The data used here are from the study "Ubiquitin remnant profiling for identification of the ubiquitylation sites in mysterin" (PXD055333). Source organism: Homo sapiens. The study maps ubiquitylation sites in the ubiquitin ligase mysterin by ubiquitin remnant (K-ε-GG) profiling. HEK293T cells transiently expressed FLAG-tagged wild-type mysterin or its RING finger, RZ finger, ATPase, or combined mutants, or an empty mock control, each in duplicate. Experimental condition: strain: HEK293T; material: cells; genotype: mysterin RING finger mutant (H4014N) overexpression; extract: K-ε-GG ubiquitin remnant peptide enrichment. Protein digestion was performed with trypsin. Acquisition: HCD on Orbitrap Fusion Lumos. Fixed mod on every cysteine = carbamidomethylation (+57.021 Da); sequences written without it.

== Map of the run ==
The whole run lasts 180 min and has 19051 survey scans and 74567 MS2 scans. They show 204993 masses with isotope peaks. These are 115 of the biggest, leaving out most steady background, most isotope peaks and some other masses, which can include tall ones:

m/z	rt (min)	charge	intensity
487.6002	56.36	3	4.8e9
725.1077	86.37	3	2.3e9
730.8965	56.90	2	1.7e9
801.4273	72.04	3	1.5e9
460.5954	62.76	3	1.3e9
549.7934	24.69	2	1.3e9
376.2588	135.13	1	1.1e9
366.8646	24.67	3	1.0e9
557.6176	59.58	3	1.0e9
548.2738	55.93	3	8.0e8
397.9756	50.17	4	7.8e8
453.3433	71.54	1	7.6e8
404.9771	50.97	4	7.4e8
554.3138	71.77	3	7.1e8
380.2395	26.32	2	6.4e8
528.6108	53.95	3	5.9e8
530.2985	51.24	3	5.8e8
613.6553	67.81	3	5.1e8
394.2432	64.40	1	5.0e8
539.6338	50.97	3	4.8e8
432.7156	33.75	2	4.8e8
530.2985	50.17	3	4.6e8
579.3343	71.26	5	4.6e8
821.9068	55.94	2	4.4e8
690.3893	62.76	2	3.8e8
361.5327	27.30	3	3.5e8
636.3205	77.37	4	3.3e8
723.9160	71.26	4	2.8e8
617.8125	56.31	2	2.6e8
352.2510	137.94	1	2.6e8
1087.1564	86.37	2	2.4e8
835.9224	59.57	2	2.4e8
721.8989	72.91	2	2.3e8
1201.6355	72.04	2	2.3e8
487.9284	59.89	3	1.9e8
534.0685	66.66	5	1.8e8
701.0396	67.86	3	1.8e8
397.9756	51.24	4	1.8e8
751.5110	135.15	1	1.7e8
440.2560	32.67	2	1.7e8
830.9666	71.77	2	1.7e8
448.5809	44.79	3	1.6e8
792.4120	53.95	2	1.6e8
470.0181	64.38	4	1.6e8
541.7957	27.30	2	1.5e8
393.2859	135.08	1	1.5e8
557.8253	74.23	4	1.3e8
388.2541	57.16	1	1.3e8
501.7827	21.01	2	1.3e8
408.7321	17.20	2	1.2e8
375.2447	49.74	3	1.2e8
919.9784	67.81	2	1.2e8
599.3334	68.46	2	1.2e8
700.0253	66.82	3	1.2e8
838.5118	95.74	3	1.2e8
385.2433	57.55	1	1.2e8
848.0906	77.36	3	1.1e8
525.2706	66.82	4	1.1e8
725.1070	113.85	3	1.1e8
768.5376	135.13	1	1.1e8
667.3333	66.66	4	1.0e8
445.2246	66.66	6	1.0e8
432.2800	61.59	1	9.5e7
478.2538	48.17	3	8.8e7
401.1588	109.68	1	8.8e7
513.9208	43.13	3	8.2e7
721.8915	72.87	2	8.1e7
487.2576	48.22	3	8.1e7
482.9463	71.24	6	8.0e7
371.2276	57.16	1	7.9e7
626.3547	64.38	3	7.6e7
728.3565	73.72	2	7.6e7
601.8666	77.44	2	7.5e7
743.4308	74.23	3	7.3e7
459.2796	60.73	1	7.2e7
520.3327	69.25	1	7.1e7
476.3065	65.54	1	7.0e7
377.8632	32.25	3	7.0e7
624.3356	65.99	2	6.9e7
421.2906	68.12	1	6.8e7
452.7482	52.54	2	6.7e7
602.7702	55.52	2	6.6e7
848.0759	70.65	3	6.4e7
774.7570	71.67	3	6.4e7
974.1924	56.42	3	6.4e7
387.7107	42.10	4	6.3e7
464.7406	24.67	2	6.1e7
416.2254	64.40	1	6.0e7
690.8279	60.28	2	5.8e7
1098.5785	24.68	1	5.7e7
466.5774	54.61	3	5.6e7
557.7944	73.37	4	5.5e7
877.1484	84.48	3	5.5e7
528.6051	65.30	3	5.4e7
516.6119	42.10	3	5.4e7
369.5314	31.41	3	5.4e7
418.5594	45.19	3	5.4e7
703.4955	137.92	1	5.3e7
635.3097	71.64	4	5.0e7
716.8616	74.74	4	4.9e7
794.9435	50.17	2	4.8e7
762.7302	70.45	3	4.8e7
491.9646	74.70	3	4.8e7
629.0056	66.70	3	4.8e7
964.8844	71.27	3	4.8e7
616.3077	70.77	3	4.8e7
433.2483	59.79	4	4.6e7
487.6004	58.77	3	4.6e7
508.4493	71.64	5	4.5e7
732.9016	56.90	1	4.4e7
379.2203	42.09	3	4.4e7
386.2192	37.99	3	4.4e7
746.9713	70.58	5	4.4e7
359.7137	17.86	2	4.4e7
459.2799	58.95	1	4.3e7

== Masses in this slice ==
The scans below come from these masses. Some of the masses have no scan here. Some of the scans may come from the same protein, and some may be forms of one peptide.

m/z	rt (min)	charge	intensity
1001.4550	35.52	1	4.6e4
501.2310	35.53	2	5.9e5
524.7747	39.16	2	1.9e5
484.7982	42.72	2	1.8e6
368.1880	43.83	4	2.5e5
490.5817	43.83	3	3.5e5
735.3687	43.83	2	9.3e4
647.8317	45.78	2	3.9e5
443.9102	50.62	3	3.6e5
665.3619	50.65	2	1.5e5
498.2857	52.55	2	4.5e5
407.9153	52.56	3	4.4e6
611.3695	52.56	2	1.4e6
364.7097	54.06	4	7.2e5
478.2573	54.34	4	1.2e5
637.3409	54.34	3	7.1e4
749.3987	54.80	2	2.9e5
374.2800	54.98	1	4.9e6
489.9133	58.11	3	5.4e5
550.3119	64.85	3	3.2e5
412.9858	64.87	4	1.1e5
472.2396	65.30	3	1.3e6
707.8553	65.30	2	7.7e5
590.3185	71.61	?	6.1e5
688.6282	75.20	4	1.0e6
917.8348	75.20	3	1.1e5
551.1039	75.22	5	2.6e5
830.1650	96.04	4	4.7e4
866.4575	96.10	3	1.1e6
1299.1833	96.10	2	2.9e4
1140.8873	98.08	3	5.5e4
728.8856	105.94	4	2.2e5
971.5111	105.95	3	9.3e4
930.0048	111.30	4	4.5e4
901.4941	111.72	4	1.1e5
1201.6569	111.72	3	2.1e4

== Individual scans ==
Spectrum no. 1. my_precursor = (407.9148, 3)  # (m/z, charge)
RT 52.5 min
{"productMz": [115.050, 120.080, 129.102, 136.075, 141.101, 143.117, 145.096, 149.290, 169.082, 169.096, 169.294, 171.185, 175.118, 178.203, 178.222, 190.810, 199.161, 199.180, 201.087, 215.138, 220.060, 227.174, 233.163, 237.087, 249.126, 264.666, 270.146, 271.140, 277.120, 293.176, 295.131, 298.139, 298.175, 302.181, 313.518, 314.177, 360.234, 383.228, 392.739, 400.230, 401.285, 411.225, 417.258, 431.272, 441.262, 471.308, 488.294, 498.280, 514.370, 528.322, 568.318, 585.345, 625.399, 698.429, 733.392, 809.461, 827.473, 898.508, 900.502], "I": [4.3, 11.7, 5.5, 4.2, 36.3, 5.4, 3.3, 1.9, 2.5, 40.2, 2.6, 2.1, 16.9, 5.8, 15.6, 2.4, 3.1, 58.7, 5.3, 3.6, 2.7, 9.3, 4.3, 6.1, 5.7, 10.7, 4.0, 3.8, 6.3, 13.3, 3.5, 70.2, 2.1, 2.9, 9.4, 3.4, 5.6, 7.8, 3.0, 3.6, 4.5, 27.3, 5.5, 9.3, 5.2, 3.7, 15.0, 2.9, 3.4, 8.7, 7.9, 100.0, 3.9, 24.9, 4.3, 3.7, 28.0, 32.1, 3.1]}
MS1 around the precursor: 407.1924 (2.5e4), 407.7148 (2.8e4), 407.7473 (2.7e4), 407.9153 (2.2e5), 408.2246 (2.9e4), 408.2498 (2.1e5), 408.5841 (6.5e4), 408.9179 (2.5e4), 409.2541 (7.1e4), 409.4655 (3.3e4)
Marked peaks:
y1+ +R: 175.118
y2+ +K[GG]: 417.258
y3+ +A: 488.294
y4+ +P: 585.345
y4++: 293.176
y5+ +L: 698.429
y6+ +E: 827.473
y7+ +A: 898.508
y8++ +P: 498.280
b2+ +LL: 227.174
y2-NH3+: 400.230
y4-NH3+: 568.318
y6-H2O+: 809.461
a2+: 199.180
PA-CO internal: 141.101
PA internal: 169.096
AE internal: 201.087
PAE internal: 298.139
LPAE internal: 411.225
Proposed sequence: LLPAELPAK[GG]R (99%)
Source protein: DNA-dependent protein kinase catalytic subunit (PRKDC, P78527)

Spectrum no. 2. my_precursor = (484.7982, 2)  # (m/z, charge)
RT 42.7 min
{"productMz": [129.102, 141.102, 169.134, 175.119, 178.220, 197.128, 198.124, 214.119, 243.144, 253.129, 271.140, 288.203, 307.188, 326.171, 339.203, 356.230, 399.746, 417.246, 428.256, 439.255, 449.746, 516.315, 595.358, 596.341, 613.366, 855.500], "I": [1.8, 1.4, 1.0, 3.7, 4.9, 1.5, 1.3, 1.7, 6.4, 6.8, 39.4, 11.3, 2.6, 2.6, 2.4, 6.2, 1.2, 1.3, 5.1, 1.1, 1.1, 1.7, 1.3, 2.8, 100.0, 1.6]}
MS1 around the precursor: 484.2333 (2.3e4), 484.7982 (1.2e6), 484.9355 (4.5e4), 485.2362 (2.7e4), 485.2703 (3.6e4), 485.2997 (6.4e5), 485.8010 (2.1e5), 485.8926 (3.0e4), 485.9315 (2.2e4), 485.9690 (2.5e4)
Marked peaks:
y1+ +R: 175.119
y2+ +L: 288.203
y3+ +E: 417.246
y4+ +V: 516.315
y5+ +P: 613.366
y5++: 307.188
y6+ +K[GG]: 855.500
y6++: 428.256
b2+ +LK[GG]: 356.230
y5-H2O+: 595.358
y5-NH3+: 596.341
b2-NH3+: 339.203
PV-CO internal: 169.134
PV internal: 197.128
PVE internal: 326.171
PVEL internal: 439.255
Proposed sequence: LK[GG]PVELR (99%)
Source protein: DNA-dependent protein kinase catalytic subunit (PRKDC, P78527) (or a close relative)

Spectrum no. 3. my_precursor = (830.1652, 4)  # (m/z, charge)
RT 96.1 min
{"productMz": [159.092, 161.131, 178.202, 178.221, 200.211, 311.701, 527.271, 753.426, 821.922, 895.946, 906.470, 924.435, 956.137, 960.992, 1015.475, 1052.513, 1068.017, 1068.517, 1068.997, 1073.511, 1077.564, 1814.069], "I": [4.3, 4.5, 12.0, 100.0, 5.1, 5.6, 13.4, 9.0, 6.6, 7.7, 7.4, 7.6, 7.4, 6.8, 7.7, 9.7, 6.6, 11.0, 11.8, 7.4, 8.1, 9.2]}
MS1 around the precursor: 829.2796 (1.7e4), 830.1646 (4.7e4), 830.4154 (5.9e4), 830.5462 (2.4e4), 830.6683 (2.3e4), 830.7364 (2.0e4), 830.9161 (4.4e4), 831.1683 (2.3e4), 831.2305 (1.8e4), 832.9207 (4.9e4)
Marked peaks:
y4+: 527.271
y6+ +LL: 753.426
y15++: 895.946
b8+: 1052.513
y14-NH3++: 821.922
y18-H2O++: 1068.017
y18-NH3++: 1068.517
Proposed sequence: AK[GG]YYIQNGIQSFMQNYSSIDVLLHQSR (60%)
Source protein: DNA-dependent protein kinase catalytic subunit (PRKDC, P78527), if the peptide is right

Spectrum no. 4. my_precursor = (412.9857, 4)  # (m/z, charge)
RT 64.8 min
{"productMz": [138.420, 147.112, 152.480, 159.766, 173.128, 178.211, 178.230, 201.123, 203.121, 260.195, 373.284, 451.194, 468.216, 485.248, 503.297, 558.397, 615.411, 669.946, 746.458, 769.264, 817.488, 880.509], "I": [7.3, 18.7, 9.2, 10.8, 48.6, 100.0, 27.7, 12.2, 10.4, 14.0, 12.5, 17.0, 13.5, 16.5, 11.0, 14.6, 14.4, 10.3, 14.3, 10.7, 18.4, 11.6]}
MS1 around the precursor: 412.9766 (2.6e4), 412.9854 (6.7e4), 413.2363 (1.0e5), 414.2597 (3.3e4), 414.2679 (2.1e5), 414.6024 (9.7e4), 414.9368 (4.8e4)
Marked peaks:
y1+ +K: 147.112
y2+ +L: 260.195
y3+ +L: 373.284
y4+ +K[GG]: 615.411
y5+ +M: 746.458
y6+ +A: 817.488
b4+: 485.248
b4-NH3+: 468.216
Proposed sequence: KQNNFSLAMK[GG]LLK (99%)
Source protein: DNA-dependent protein kinase catalytic subunit (PRKDC, P78527)

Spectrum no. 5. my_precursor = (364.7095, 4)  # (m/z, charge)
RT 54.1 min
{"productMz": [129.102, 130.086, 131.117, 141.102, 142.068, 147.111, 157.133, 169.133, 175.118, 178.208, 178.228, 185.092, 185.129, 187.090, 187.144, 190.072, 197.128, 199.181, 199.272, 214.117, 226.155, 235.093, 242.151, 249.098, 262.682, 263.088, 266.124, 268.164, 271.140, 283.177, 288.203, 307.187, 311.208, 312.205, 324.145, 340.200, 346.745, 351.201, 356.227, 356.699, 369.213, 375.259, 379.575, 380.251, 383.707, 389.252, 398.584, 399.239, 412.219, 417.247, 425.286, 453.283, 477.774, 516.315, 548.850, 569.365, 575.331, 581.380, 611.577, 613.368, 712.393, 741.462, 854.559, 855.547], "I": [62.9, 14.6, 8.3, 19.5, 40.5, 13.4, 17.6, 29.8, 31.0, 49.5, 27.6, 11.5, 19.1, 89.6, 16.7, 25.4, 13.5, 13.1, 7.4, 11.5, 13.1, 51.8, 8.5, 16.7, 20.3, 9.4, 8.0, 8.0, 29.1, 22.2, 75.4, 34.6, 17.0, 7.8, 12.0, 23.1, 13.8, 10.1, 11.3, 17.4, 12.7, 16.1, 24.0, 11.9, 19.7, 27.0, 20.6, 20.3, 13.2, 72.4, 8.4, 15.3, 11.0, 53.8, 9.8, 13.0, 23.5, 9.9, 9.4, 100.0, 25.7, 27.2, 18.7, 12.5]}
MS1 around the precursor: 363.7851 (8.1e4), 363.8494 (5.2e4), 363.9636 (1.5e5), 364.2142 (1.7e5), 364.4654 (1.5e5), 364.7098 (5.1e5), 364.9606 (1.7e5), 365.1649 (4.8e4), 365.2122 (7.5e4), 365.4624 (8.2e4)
Compared with scan 2, the neutral mass is about 487.23 Da heavier. The peaks in common include scan 2's y1+, y2+, y3+, y4+, y5+ and y5++.
Marked peaks:
y1+ +R: 175.118
y2+ +L: 288.203
y3+ +E: 417.247
y4+ +V: 516.315
y5+ +P: 613.368
y5++: 307.187
y6+ +K: 741.462
y8++ +K[GG]L: 548.850
y9+++ +P: 398.584
b2+ +MM: 263.088
y3-H2O+: 399.239
a2+: 235.093
PK[GG]L internal: 453.283
PK[GG]LK internal: 581.380
Proposed sequence: MMPK[GG]LKPVELR (80%); or MMPKLK[GG]PVELR (15%)
Source protein: DNA-dependent protein kinase catalytic subunit (PRKDC, P78527)

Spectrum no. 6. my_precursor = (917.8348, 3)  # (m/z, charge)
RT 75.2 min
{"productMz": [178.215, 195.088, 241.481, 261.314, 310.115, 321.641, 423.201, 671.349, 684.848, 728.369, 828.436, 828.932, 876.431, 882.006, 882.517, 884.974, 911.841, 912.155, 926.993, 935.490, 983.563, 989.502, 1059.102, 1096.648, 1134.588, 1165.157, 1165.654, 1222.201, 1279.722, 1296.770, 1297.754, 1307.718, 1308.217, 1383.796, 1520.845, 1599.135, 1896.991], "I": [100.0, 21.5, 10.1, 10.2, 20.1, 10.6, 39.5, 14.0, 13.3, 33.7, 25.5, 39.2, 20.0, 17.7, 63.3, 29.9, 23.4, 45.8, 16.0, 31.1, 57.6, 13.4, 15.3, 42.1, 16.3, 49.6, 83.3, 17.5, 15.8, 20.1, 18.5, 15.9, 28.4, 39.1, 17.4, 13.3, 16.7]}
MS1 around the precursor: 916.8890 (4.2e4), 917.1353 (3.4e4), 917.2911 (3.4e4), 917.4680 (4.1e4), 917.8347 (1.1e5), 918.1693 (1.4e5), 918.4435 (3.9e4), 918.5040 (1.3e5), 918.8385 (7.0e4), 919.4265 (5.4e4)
Marked peaks:
y8+: 882.517
y9+ +T: 983.563
y10+ +I: 1096.648
y12+ +SL: 1296.770
y13+ +S: 1383.796
y14+ +H: 1520.845
y15++ +K[GG]: 882.006
y18++ +IQI: 1059.102
y20++ +PD: 1165.157
y23++ +GDL: 1307.718
b2+ +HG: 195.088
b3+ +D: 310.115
b4+ +L: 423.201
b8+: 876.431
b9+ +I: 989.502
b11++ +K[GG]H: 684.848
b12++ +S: 728.369
b14++ +SL: 828.436
b15++ +I: 884.974
b16++ +T: 935.490
y12-NH3+: 1279.722
b16-NH3++: 926.993
parent-H2O+++: 911.841
parent-NH3+++: 912.155
b14++ M+1: 828.932
y20++ M+1: 1165.654
y23++ M+1: 1308.217
Proposed sequence: HGDLPDIQIK[GG]HSSLITPLQAVAQR (99%)
Source protein: DNA-dependent protein kinase catalytic subunit (PRKDC, P78527)

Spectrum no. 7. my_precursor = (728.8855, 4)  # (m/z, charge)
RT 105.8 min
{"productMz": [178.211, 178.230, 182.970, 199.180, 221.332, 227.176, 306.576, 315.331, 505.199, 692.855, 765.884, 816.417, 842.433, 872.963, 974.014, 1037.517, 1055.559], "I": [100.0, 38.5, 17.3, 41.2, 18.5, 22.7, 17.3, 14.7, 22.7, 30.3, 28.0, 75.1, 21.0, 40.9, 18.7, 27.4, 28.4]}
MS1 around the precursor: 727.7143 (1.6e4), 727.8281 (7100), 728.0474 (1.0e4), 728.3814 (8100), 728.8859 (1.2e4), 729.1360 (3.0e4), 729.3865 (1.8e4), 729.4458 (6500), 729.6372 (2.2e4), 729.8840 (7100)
Marked peaks:
y7+: 842.433
y12++: 765.884
y13++ +T: 816.417
y14++ +L: 872.963
b2+ +LL: 227.176
b10-H2O+: 1037.517
a2+: 199.180
Proposed sequence: LLLQGEADQSLLTFIDK[GG]AMHGELQK (55%); or LLLQGEADQSLLTFIDKAMHGELQK[GG] (5%)
Source protein: DNA-dependent protein kinase catalytic subunit (PRKDC, P78527), if the peptide is right

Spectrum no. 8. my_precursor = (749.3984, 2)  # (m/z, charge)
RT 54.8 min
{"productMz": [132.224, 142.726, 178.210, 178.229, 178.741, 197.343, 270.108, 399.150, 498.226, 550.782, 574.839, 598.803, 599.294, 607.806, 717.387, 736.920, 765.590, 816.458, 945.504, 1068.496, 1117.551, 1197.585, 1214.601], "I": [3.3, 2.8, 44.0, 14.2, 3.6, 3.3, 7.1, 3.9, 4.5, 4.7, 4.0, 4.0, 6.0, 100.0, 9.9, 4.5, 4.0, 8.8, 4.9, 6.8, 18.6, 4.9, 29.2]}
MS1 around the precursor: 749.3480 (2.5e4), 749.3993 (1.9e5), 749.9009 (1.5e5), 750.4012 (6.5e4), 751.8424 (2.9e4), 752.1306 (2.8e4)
Marked peaks:
y5+: 717.387
y6+ +V: 816.458
y7+ +E: 945.504
y9+ +GD: 1117.551
y10+ +P: 1214.601
y10++: 607.806
y10-NH3+: 1197.585
y10-H2O++: 598.803
y10-NH3++: 599.294
PGD internal: 270.108
PGDE internal: 399.150
Proposed sequence: LGLPGDEVDNK[GG]VK (75%); or LGLPGDEVDNKVK[GG] (15%)
Source protein: DNA-dependent protein kinase catalytic subunit (PRKDC, P78527)

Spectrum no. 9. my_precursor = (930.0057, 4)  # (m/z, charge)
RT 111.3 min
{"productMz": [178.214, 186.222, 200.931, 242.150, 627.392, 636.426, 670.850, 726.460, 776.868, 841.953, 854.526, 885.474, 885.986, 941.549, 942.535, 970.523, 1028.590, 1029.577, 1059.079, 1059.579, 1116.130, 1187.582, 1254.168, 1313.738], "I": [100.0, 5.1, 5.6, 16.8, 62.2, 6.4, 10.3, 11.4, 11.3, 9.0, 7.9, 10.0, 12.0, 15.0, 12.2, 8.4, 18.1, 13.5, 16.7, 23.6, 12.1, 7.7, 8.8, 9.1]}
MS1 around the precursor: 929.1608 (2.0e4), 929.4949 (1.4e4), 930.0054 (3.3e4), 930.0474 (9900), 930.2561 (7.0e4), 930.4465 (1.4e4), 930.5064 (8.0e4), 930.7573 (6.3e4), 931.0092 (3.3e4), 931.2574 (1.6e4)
Marked peaks:
y4+: 627.392
y5+ +V: 726.460
y6+ +Q: 854.526
y7+ +S: 941.549
y8+ +S: 1028.590
y13++: 841.953
y14++ +S: 885.474
y17++ +SFI: 1059.079
b2+ +LQ: 242.150
b9+: 970.523
y17++ M+1: 1059.579
Proposed sequence: LQSVQALTEIQEFISFISK[GG]QGNLSSQVPLK[GG]R (30%)
Source protein: DNA-dependent protein kinase catalytic subunit (PRKDC, P78527), if the peptide is right

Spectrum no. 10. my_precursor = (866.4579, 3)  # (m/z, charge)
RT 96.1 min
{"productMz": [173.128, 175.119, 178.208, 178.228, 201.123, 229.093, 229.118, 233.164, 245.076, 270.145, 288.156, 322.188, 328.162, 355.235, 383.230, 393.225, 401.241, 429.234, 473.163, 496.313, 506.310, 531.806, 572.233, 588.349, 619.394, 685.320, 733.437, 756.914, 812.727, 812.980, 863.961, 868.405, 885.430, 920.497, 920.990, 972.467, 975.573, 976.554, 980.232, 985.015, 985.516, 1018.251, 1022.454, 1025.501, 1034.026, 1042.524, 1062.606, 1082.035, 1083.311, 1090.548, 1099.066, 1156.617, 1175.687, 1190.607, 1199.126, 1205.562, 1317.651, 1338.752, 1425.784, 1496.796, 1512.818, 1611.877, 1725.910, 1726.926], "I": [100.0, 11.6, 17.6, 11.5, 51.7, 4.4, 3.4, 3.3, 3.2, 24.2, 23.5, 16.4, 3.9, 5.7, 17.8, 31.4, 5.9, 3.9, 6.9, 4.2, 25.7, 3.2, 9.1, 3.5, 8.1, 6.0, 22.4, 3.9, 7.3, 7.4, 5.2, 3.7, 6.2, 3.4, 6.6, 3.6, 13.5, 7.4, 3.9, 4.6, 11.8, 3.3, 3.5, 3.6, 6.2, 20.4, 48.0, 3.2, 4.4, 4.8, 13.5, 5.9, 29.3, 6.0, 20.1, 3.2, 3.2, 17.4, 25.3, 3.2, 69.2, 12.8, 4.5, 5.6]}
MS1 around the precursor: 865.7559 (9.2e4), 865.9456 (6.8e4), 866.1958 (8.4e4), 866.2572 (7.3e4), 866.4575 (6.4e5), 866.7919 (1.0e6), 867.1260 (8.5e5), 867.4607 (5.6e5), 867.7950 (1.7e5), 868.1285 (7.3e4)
Marked peaks:
y1+ +R: 175.119
y2+ +F: 322.188
y3+ +A: 393.225
y4+ +L: 506.310
y5+ +I: 619.394
y6+ +N: 733.437
y7+ +K[GG]: 975.573
y8+ +S: 1062.606
y8++: 531.806
y9+ +L: 1175.687
y9++: 588.349
y10+ +Y: 1338.752
y11+ +S: 1425.784
y12+ +S: 1512.818
y12++: 756.914
y13+ +V: 1611.877
y15++ +NN: 920.497
y16++ +E: 985.015
y17++ +D: 1042.524
y18++ +L: 1099.066
y20++ +SL: 1199.126
b2+ +TV: 201.123
b3+ +S: 288.156
b4+ +L: 401.241
y18-NH3++: 1090.548
y20-NH3++: 1190.607
b3-H2O+: 270.145
b4-H2O+: 383.230
b5-H2O+: 496.313
a2+: 173.128
NN internal: 229.093
LD internal: 229.118
DE internal: 245.076
NNV internal: 328.162
SLLD internal: 429.234
DENN internal: 473.163
Proposed sequence: TVSLLDENNVSSYLSK[GG]NILAFR (99%)
Source protein: DNA-dependent protein kinase catalytic subunit (PRKDC, P78527)

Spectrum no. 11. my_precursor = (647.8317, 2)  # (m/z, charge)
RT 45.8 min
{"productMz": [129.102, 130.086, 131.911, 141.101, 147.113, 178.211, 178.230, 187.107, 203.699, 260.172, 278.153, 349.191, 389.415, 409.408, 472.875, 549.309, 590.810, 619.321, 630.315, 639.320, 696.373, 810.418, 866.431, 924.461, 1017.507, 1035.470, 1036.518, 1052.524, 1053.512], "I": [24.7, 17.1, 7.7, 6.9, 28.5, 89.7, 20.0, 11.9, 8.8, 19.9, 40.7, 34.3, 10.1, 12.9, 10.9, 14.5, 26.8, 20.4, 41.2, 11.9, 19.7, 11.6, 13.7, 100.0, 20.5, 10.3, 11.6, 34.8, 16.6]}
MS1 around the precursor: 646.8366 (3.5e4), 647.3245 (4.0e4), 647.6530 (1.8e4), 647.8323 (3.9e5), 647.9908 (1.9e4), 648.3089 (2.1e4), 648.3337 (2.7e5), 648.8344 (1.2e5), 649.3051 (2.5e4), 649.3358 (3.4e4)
Marked peaks:
y1+ +K: 147.113
y2+ +M: 278.153
y3+ +A: 349.191
y5+ +SL: 549.309
y6+ +F: 696.373
y7+ +N: 810.418
y8+ +N: 924.461
y9+ +Q: 1052.524
b8+: 1017.507
y1-H2O+: 129.102
y1-NH3+: 130.086
parent-NH3++: 639.320
Proposed sequence: K[GG]QNNFSLAMK (99%)
Source protein: DNA-dependent protein kinase catalytic subunit (PRKDC, P78527)

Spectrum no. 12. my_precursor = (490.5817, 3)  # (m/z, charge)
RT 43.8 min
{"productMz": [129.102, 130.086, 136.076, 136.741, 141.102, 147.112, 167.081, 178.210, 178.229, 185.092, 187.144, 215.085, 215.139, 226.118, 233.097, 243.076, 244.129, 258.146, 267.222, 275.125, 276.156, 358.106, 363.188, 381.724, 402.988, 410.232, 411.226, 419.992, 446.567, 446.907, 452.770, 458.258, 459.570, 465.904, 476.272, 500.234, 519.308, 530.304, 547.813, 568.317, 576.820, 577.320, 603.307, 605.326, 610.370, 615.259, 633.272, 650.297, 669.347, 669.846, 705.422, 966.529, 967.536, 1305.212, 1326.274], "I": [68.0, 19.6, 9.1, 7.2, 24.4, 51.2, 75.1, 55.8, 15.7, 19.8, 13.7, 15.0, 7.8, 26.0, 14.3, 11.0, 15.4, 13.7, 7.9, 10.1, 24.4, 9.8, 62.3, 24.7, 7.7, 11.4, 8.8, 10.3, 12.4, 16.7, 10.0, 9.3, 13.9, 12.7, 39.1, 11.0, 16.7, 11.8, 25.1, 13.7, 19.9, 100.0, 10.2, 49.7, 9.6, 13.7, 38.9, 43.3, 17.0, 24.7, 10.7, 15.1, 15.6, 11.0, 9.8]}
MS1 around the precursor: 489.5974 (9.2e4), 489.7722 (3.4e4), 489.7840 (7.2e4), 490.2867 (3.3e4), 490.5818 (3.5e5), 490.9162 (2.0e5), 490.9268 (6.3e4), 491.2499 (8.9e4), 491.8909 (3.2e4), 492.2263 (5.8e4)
Marked peaks:
y1+ +K: 147.112
y2+ +E: 276.156
y3+ +S: 363.188
y4+ +L: 476.272
y5+ +T: 577.320
y6++ +K[GG]: 410.232
y7+ +F: 966.529
y8++ +K: 547.813
y9++ +D: 605.326
y1-H2O+: 129.102
y1-NH3+: 130.086
y2-H2O+: 258.146
y4-H2O+: 458.258
b3-H2O+: 358.106
b5-H2O+: 633.272
a2+: 233.097
TL-CO internal: 187.144
TL internal: 215.139
DK internal: 244.129
y7+ M+1: 967.536
Proposed sequence: EMDKFK[GG]TLSEK (98%)
Source protein: DNA-dependent protein kinase catalytic subunit (PRKDC, P78527)

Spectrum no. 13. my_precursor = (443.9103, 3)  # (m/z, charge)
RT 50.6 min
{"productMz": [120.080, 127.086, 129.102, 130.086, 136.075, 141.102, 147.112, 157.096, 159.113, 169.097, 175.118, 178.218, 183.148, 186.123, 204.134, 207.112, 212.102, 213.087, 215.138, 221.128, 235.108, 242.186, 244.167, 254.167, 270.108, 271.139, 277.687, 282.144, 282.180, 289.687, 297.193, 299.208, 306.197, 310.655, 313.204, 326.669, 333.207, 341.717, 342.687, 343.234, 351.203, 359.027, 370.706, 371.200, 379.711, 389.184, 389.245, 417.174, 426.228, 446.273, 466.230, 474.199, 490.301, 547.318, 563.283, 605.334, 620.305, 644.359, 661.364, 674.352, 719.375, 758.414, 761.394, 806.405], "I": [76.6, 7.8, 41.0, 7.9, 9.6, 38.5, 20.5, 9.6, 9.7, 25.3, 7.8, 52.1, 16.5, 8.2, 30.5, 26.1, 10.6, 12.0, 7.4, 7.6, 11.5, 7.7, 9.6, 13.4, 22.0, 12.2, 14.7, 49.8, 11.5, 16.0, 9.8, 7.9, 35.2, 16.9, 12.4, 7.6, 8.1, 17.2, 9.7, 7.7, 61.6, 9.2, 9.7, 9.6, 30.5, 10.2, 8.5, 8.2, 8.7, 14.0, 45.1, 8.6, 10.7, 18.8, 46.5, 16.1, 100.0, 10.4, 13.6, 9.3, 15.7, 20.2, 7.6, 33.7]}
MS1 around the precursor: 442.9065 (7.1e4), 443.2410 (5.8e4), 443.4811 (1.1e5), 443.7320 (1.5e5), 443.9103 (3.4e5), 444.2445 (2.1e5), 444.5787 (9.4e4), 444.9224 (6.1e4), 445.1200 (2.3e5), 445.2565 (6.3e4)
Marked peaks:
y1+ +K: 147.112
y2+ +G: 204.134
y3+ +F: 351.203
y4+ +D: 466.230
y5+ +P: 563.283
y5++: 282.144
y6+ +G: 620.305
y6++: 310.655
y7+ +V: 719.375
y8+ +S: 806.405
b2+ +AP: 169.097
b3+ +L: 282.180
y1-H2O+: 129.102
y1-NH3+: 130.086
y2-H2O+: 186.123
a2+: 141.102
VG internal: 157.096
PD internal: 213.087
GPD internal: 270.108
GPDF internal: 417.174
immonium F: 120.080
Proposed sequence: APLK[GG]SVGPDFGK (99%)
Source protein: DNA-dependent protein kinase catalytic subunit (PRKDC, P78527)

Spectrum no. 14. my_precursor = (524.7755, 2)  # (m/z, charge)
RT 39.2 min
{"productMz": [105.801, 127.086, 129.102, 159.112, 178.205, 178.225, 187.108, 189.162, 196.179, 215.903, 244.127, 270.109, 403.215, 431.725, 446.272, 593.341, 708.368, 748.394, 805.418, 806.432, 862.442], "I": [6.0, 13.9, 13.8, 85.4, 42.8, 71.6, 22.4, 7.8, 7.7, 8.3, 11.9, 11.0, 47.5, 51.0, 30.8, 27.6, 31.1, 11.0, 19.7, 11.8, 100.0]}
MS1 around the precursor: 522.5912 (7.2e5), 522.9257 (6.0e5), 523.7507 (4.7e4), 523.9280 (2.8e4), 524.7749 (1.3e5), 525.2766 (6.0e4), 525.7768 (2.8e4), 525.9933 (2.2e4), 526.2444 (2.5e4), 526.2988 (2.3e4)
Marked peaks:
y3+ +GK[GG]K: 446.272
y4+ +F: 593.341
y5+ +D: 708.368
y6+ +P: 805.418
y6++: 403.215
y7+ +G: 862.442
y7++: 431.725
b2+ +SV: 187.108
b3+ +G: 244.127
y1-H2O+: 129.102
a2+: 159.112
GPD internal: 270.109
Proposed sequence: SVGPDFGK[GG]K (98%)
Source protein: DNA-dependent protein kinase catalytic subunit (PRKDC, P78527)

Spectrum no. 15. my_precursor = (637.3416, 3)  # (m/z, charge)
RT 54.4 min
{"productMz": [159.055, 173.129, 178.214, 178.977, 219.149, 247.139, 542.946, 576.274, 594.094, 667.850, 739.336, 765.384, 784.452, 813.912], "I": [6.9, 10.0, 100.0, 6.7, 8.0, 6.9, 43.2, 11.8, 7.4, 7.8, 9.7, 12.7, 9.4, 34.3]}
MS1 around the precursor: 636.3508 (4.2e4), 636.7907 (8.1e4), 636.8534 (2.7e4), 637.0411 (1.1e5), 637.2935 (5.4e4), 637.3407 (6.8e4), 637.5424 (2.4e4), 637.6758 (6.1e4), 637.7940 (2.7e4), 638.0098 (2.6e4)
Marked peaks:
y14++: 765.384
y15++ +P: 813.912
y15+++: 542.946
Proposed sequence: LGLPGDEVDNK[GG]VKGAAGR (30%); or LGLPGDEVDNKVK[GG]GAAGR (25%)
Source protein: DNA-dependent protein kinase catalytic subunit (PRKDC, P78527), if the peptide is right

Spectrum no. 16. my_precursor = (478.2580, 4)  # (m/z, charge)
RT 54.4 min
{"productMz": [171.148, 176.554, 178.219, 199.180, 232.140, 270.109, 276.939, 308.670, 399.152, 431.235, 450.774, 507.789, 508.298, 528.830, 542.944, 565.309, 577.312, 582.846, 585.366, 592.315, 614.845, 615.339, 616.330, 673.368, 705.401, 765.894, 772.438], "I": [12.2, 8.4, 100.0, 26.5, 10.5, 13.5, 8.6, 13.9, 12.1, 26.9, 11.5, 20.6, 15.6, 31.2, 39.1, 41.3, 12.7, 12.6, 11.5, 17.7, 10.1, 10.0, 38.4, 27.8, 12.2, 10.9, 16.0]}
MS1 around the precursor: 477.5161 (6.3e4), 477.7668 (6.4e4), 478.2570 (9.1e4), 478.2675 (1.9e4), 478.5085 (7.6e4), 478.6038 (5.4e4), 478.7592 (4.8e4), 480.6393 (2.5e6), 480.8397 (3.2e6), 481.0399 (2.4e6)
Marked peaks:
y2+ +GR: 232.140
y5+ +GAA: 431.235
y6+ +K[GG]: 673.368
y7+ +V: 772.438
y8++ +K: 450.774
y9++ +N: 507.789
y10++ +D: 565.309
y11++ +V: 614.845
y15+++: 542.944
PGD internal: 270.109
PGDE internal: 399.152
Proposed sequence: LGLPGDEVDNKVK[GG]GAAGR (95%)
Source protein: DNA-dependent protein kinase catalytic subunit (PRKDC, P78527)

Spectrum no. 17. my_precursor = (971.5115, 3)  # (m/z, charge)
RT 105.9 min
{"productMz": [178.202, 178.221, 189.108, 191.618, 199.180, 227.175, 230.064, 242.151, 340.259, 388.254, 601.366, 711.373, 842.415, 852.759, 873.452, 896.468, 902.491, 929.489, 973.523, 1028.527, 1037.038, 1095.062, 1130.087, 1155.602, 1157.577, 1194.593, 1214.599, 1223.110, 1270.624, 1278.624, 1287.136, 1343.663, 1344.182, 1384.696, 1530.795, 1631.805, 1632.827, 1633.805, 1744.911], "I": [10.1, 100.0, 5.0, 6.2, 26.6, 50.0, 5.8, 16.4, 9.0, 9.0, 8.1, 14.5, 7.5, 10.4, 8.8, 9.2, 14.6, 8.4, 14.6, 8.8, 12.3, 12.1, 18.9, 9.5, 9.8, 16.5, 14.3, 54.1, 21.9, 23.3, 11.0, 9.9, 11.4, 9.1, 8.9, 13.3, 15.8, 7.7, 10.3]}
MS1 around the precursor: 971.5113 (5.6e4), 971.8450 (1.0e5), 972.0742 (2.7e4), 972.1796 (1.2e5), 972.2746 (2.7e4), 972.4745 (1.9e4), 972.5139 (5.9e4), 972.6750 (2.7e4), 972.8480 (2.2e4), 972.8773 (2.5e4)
Marked peaks:
y3+ +LQK: 388.254
y6+ +HGE: 711.373
y7+ +M: 842.415
y9+ +K[GG]A: 1155.602
y10+ +D: 1270.624
y12+ +FI: 1530.795
y13+ +T: 1631.805
y14+ +L: 1744.911
y15++ +L: 929.489
y17++ +QS: 1037.038
y19++ +AD: 1130.087
y20++ +E: 1194.593
y21++ +G: 1223.110
y22++ +Q: 1287.136
y23++ +L: 1343.663
b2+ +LL: 227.175
b3+ +L: 340.259
y17-NH3++: 1028.527
y21-NH3++: 1214.599
y22-NH3++: 1278.624
a2+: 199.180
LQ internal: 242.151
Proposed sequence: LLLQGEADQSLLTFIDK[GG]AMHGELQK (99%)
Source protein: DNA-dependent protein kinase catalytic subunit (PRKDC, P78527)

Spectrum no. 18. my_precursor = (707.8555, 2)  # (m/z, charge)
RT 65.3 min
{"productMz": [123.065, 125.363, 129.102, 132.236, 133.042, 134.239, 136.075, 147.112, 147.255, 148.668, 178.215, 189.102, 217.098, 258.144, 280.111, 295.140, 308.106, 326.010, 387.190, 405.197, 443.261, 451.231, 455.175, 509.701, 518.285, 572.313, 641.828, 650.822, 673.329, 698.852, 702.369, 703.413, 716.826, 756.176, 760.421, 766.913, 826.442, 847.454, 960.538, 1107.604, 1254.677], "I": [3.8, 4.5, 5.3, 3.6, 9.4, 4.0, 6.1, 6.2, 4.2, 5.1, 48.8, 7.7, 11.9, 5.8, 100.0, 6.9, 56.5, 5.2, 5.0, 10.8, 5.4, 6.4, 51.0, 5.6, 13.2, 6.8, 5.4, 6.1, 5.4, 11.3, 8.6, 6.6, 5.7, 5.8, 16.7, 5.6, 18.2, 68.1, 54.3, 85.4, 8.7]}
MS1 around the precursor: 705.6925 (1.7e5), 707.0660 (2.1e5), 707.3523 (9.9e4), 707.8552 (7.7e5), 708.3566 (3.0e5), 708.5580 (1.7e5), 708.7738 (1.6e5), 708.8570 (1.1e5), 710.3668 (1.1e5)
Marked peaks:
y1+ +K: 147.112
y3+ +EE: 405.197
y4+ +I: 518.285
y5+ +K[GG]: 760.421
y6+ +S: 847.454
y7+ +L: 960.538
y8+ +F: 1107.604
y9+ +F: 1254.677
b2+ +CF: 308.106
b3+ +F: 455.175
y1-H2O+: 129.102
y2-H2O+: 258.144
y3-H2O+: 387.190
a1+: 133.042
a2+: 280.111
parent-H2O++: 698.852
LSK[GG] internal: 443.261
Proposed sequence: CFFLSK[GG]IEEK (99%)
Source protein: DNA-dependent protein kinase catalytic subunit (PRKDC, P78527)

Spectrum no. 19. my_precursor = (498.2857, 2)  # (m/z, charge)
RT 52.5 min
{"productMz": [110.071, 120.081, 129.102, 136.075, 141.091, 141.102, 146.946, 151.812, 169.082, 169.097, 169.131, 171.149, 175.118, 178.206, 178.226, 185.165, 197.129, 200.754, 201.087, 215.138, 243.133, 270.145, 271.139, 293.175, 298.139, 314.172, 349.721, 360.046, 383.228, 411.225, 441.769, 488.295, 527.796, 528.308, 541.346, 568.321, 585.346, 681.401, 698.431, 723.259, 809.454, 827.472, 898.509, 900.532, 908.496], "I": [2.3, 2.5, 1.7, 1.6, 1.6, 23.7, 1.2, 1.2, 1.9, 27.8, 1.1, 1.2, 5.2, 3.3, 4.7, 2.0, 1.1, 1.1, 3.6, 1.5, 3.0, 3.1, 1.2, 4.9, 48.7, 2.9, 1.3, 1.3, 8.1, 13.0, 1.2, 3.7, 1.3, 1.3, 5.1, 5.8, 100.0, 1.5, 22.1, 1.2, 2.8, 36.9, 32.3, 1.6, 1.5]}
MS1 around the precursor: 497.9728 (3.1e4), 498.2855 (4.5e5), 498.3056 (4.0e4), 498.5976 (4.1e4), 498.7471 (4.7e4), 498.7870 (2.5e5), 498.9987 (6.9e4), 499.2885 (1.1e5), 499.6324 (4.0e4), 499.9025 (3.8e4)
Relative to scan 1, the neutral mass is about 226.17 Da lighter. Shared peaks include that scan's y1+, y3+, y4+, y4++, y5+, y6+ and y7+.
Marked peaks:
y1+ +R: 175.118
y3+ +AK[GG]: 488.295
y4+ +P: 585.346
y4++: 293.175
y5+ +L: 698.431
y5++: 349.721
y6+ +E: 827.472
y7+ +A: 898.509
b2+ +PA: 169.097
b3+ +E: 298.139
b4+ +L: 411.225
y4-NH3+: 568.321
y5-NH3+: 681.401
y6-H2O+: 809.454
a2+: 141.102
a3+: 270.145
a4+: 383.228
AE internal: 201.087
EL-CO internal: 215.138
EL internal: 243.133
AEL internal: 314.172
Proposed sequence: PAELPAK[GG]R (99%)
Source protein: DNA-dependent protein kinase catalytic subunit (PRKDC, P78527)

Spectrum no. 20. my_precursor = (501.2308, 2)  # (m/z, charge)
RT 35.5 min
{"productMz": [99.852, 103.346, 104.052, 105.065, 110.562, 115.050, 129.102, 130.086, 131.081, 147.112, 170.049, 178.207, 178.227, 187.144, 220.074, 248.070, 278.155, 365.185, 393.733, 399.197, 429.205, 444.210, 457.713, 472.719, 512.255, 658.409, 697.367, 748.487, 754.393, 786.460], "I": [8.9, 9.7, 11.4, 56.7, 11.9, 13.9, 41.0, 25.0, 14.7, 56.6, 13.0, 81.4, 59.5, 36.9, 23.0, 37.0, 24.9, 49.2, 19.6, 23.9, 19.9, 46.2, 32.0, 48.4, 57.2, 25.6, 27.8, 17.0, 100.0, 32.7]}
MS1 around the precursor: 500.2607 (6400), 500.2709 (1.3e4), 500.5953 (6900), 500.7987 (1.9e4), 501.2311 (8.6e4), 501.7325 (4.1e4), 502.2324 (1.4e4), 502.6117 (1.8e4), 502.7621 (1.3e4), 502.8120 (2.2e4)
Marked peaks:
y1+ +K: 147.112
y2+ +M: 278.155
y3+ +S: 365.185
y4+ +F: 512.255
y5+ +K[GG]: 754.393
y6++ +C: 457.713
b2+ +SC: 248.070
y1-H2O+: 129.102
y1-NH3+: 130.086
a2+: 220.074
immonium M: 104.052
Proposed sequence: SCK[GG]FSMK (99%)
Source protein: DNA-dependent protein kinase catalytic subunit (PRKDC, P78527)

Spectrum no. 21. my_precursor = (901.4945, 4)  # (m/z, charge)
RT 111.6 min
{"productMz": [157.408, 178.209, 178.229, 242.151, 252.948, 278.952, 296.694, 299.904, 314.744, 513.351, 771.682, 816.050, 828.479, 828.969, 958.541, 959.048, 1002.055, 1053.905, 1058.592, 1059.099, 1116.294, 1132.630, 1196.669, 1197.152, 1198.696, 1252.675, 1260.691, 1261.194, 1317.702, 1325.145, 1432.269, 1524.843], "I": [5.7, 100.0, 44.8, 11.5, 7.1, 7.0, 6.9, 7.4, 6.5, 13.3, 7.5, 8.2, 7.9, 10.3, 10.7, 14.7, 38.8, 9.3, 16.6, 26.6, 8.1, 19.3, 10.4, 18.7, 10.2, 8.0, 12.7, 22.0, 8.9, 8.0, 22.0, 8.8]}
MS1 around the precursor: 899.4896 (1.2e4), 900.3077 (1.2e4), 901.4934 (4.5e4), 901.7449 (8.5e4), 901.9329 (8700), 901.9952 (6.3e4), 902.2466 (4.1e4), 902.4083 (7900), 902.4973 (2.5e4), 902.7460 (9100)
Marked peaks:
y4+: 513.351
y11+: 1198.696
y14++ +SK[GG]Q: 828.479
y16++ +FI: 958.541
y17++ +S: 1002.055
y18++ +I: 1058.592
y20++ +EF: 1196.669
y21++ +Q: 1260.691
b2+ +LQ: 242.151
b25++: 1432.269
y16++ M+1: 959.048
y18++ M+1: 1059.099
y21++ M+1: 1261.194
Proposed sequence: LQSVQALTEIQEFISFISK[GG]QGNLSSQVPLKR (90%)
Source protein: DNA-dependent protein kinase catalytic subunit (PRKDC, P78527)

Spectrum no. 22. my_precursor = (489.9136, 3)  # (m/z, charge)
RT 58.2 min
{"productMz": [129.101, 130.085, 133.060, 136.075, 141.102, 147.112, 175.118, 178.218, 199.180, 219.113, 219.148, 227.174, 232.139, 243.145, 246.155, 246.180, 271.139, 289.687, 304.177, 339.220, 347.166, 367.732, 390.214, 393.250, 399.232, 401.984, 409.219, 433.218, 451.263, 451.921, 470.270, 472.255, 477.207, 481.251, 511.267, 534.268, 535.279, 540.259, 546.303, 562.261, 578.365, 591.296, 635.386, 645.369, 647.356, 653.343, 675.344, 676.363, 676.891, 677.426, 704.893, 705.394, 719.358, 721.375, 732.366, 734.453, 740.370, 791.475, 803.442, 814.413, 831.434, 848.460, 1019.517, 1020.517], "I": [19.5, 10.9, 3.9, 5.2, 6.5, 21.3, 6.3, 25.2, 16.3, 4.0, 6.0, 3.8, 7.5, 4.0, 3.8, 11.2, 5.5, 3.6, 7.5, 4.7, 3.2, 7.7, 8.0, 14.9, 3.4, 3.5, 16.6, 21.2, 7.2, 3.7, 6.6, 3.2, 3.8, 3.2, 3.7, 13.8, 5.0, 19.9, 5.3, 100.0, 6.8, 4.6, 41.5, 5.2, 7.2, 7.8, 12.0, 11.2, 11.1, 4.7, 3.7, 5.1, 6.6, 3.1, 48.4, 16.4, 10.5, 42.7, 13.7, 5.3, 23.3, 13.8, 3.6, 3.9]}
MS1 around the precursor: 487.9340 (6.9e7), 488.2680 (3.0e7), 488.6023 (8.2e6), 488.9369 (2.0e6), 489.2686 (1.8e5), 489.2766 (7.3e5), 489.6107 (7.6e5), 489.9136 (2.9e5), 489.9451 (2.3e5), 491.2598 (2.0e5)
Marked peaks:
y1+ +R: 175.118
y2+ +A: 246.155
y3+ +Y: 409.219
y4+ +M: 540.259
y5+ +L: 653.343
y6+ +S: 740.370
immonium Y: 136.075
Proposed sequence: DQEK[GG]LSLMYAR (90%)
Source protein: DNA-dependent protein kinase catalytic subunit (PRKDC, P78527)

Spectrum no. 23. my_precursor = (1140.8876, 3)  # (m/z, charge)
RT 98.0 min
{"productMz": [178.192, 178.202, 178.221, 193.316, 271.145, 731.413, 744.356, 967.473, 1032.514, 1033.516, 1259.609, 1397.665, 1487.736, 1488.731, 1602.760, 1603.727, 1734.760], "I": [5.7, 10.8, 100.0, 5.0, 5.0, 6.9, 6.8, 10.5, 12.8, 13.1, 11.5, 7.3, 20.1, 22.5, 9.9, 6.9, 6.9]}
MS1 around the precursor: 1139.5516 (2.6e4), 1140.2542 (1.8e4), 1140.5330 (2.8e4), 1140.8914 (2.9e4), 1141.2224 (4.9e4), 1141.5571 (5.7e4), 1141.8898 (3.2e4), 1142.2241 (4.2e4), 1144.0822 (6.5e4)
Marked peaks:
y6+: 731.413
y8+ +WD: 1032.514
y12+: 1487.736
y12++: 744.356
y13+ +D: 1602.760
b15++: 967.473
y8+ M+1: 1033.516
y12+ M+1: 1488.731
Proposed sequence: LLNTWTNRYPDAK[GG]MDPMNIWDDIITNR (60%)
Source protein: DNA-dependent protein kinase catalytic subunit (PRKDC, P78527), if the peptide is right

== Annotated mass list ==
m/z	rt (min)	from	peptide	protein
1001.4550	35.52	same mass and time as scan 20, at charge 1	SCK[GG]FSMK	PRKDC
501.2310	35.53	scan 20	SCK[GG]FSMK	PRKDC
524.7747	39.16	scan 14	SVGPDFGK[GG]K	PRKDC
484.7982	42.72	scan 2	LK[GG]PVELR	PRKDC (or a close relative)
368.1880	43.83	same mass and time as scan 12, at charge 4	EMDKFK[GG]TLSEK	PRKDC
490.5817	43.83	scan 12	EMDKFK[GG]TLSEK	PRKDC
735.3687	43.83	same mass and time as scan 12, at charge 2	EMDKFK[GG]TLSEK	PRKDC
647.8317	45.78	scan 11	K[GG]QNNFSLAMK	PRKDC
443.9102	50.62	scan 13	APLK[GG]SVGPDFGK	PRKDC
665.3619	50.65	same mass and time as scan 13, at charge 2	APLK[GG]SVGPDFGK	PRKDC
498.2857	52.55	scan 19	PAELPAK[GG]R	PRKDC
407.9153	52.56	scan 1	LLPAELPAK[GG]R	PRKDC
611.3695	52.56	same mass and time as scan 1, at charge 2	LLPAELPAK[GG]R	PRKDC
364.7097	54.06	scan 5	MMPK[GG]LKPVELR (site uncertain)	PRKDC
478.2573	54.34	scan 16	LGLPGDEVDNKVK[GG]GAAGR	PRKDC
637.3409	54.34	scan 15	LGLPGDEVDNK[GG]VKGAAGR (only a guess)	PRKDC, if the peptide is right
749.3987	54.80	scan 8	LGLPGDEVDNK[GG]VK (site uncertain)	PRKDC
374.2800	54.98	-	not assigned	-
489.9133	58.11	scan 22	DQEK[GG]LSLMYAR	PRKDC
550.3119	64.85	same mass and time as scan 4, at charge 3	KQNNFSLAMK[GG]LLK	PRKDC
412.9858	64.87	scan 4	KQNNFSLAMK[GG]LLK	PRKDC
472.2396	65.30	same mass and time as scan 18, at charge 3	CFFLSK[GG]IEEK	PRKDC
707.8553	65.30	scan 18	CFFLSK[GG]IEEK	PRKDC
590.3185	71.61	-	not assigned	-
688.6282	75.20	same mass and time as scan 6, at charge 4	HGDLPDIQIK[GG]HSSLITPLQAVAQR	PRKDC
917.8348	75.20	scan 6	HGDLPDIQIK[GG]HSSLITPLQAVAQR	PRKDC
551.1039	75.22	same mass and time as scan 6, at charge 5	HGDLPDIQIK[GG]HSSLITPLQAVAQR	PRKDC
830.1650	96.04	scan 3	AK[GG]YYIQNGIQSFMQNYSSIDVLLHQSR (uncertain)	PRKDC, if the peptide is right
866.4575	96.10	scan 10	TVSLLDENNVSSYLSK[GG]NILAFR	PRKDC
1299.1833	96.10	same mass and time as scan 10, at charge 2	TVSLLDENNVSSYLSK[GG]NILAFR	PRKDC
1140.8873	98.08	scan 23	LLNTWTNRYPDAK[GG]MDPMNIWDDIITNR (uncertain)	PRKDC, if the peptide is right
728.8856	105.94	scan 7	LLLQGEADQSLLTFIDK[GG]AMHGELQK (uncertain)	PRKDC, if the peptide is right
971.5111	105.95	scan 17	LLLQGEADQSLLTFIDK[GG]AMHGELQK	PRKDC
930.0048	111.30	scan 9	LQSVQALTEIQEFISFISK[GG]QGNLSSQVPLK[GG]R (only a guess)	PRKDC, if the peptide is right
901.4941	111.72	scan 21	LQSVQALTEIQEFISFISK[GG]QGNLSSQVPLKR	PRKDC
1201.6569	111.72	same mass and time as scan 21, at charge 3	LQSVQALTEIQEFISFISK[GG]QGNLSSQVPLKR	PRKDC

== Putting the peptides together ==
- Scans 1, 2, 4, 5, 6, 8, 10, 11, 12, 13, 14, 16, 17, 18, 19, 20, 21 and 22: 18 peptides of DNA-dependent protein kinase catalytic subunit (PRKDC, P78527). These scans cover residues 2442-2452, 2691-2703, 2705-2722, 2735-2745, 2777-2800, 2819-2829, 2900-2909, 3051-3075, 3129-3159, 3187-3196, 3233-3239, 3248-3260 and 3303-3324 of its 4128 residues. 1 of the peptides could also come from a close relative. Scans 3, 7, 9, 15 and 23 may belong here too.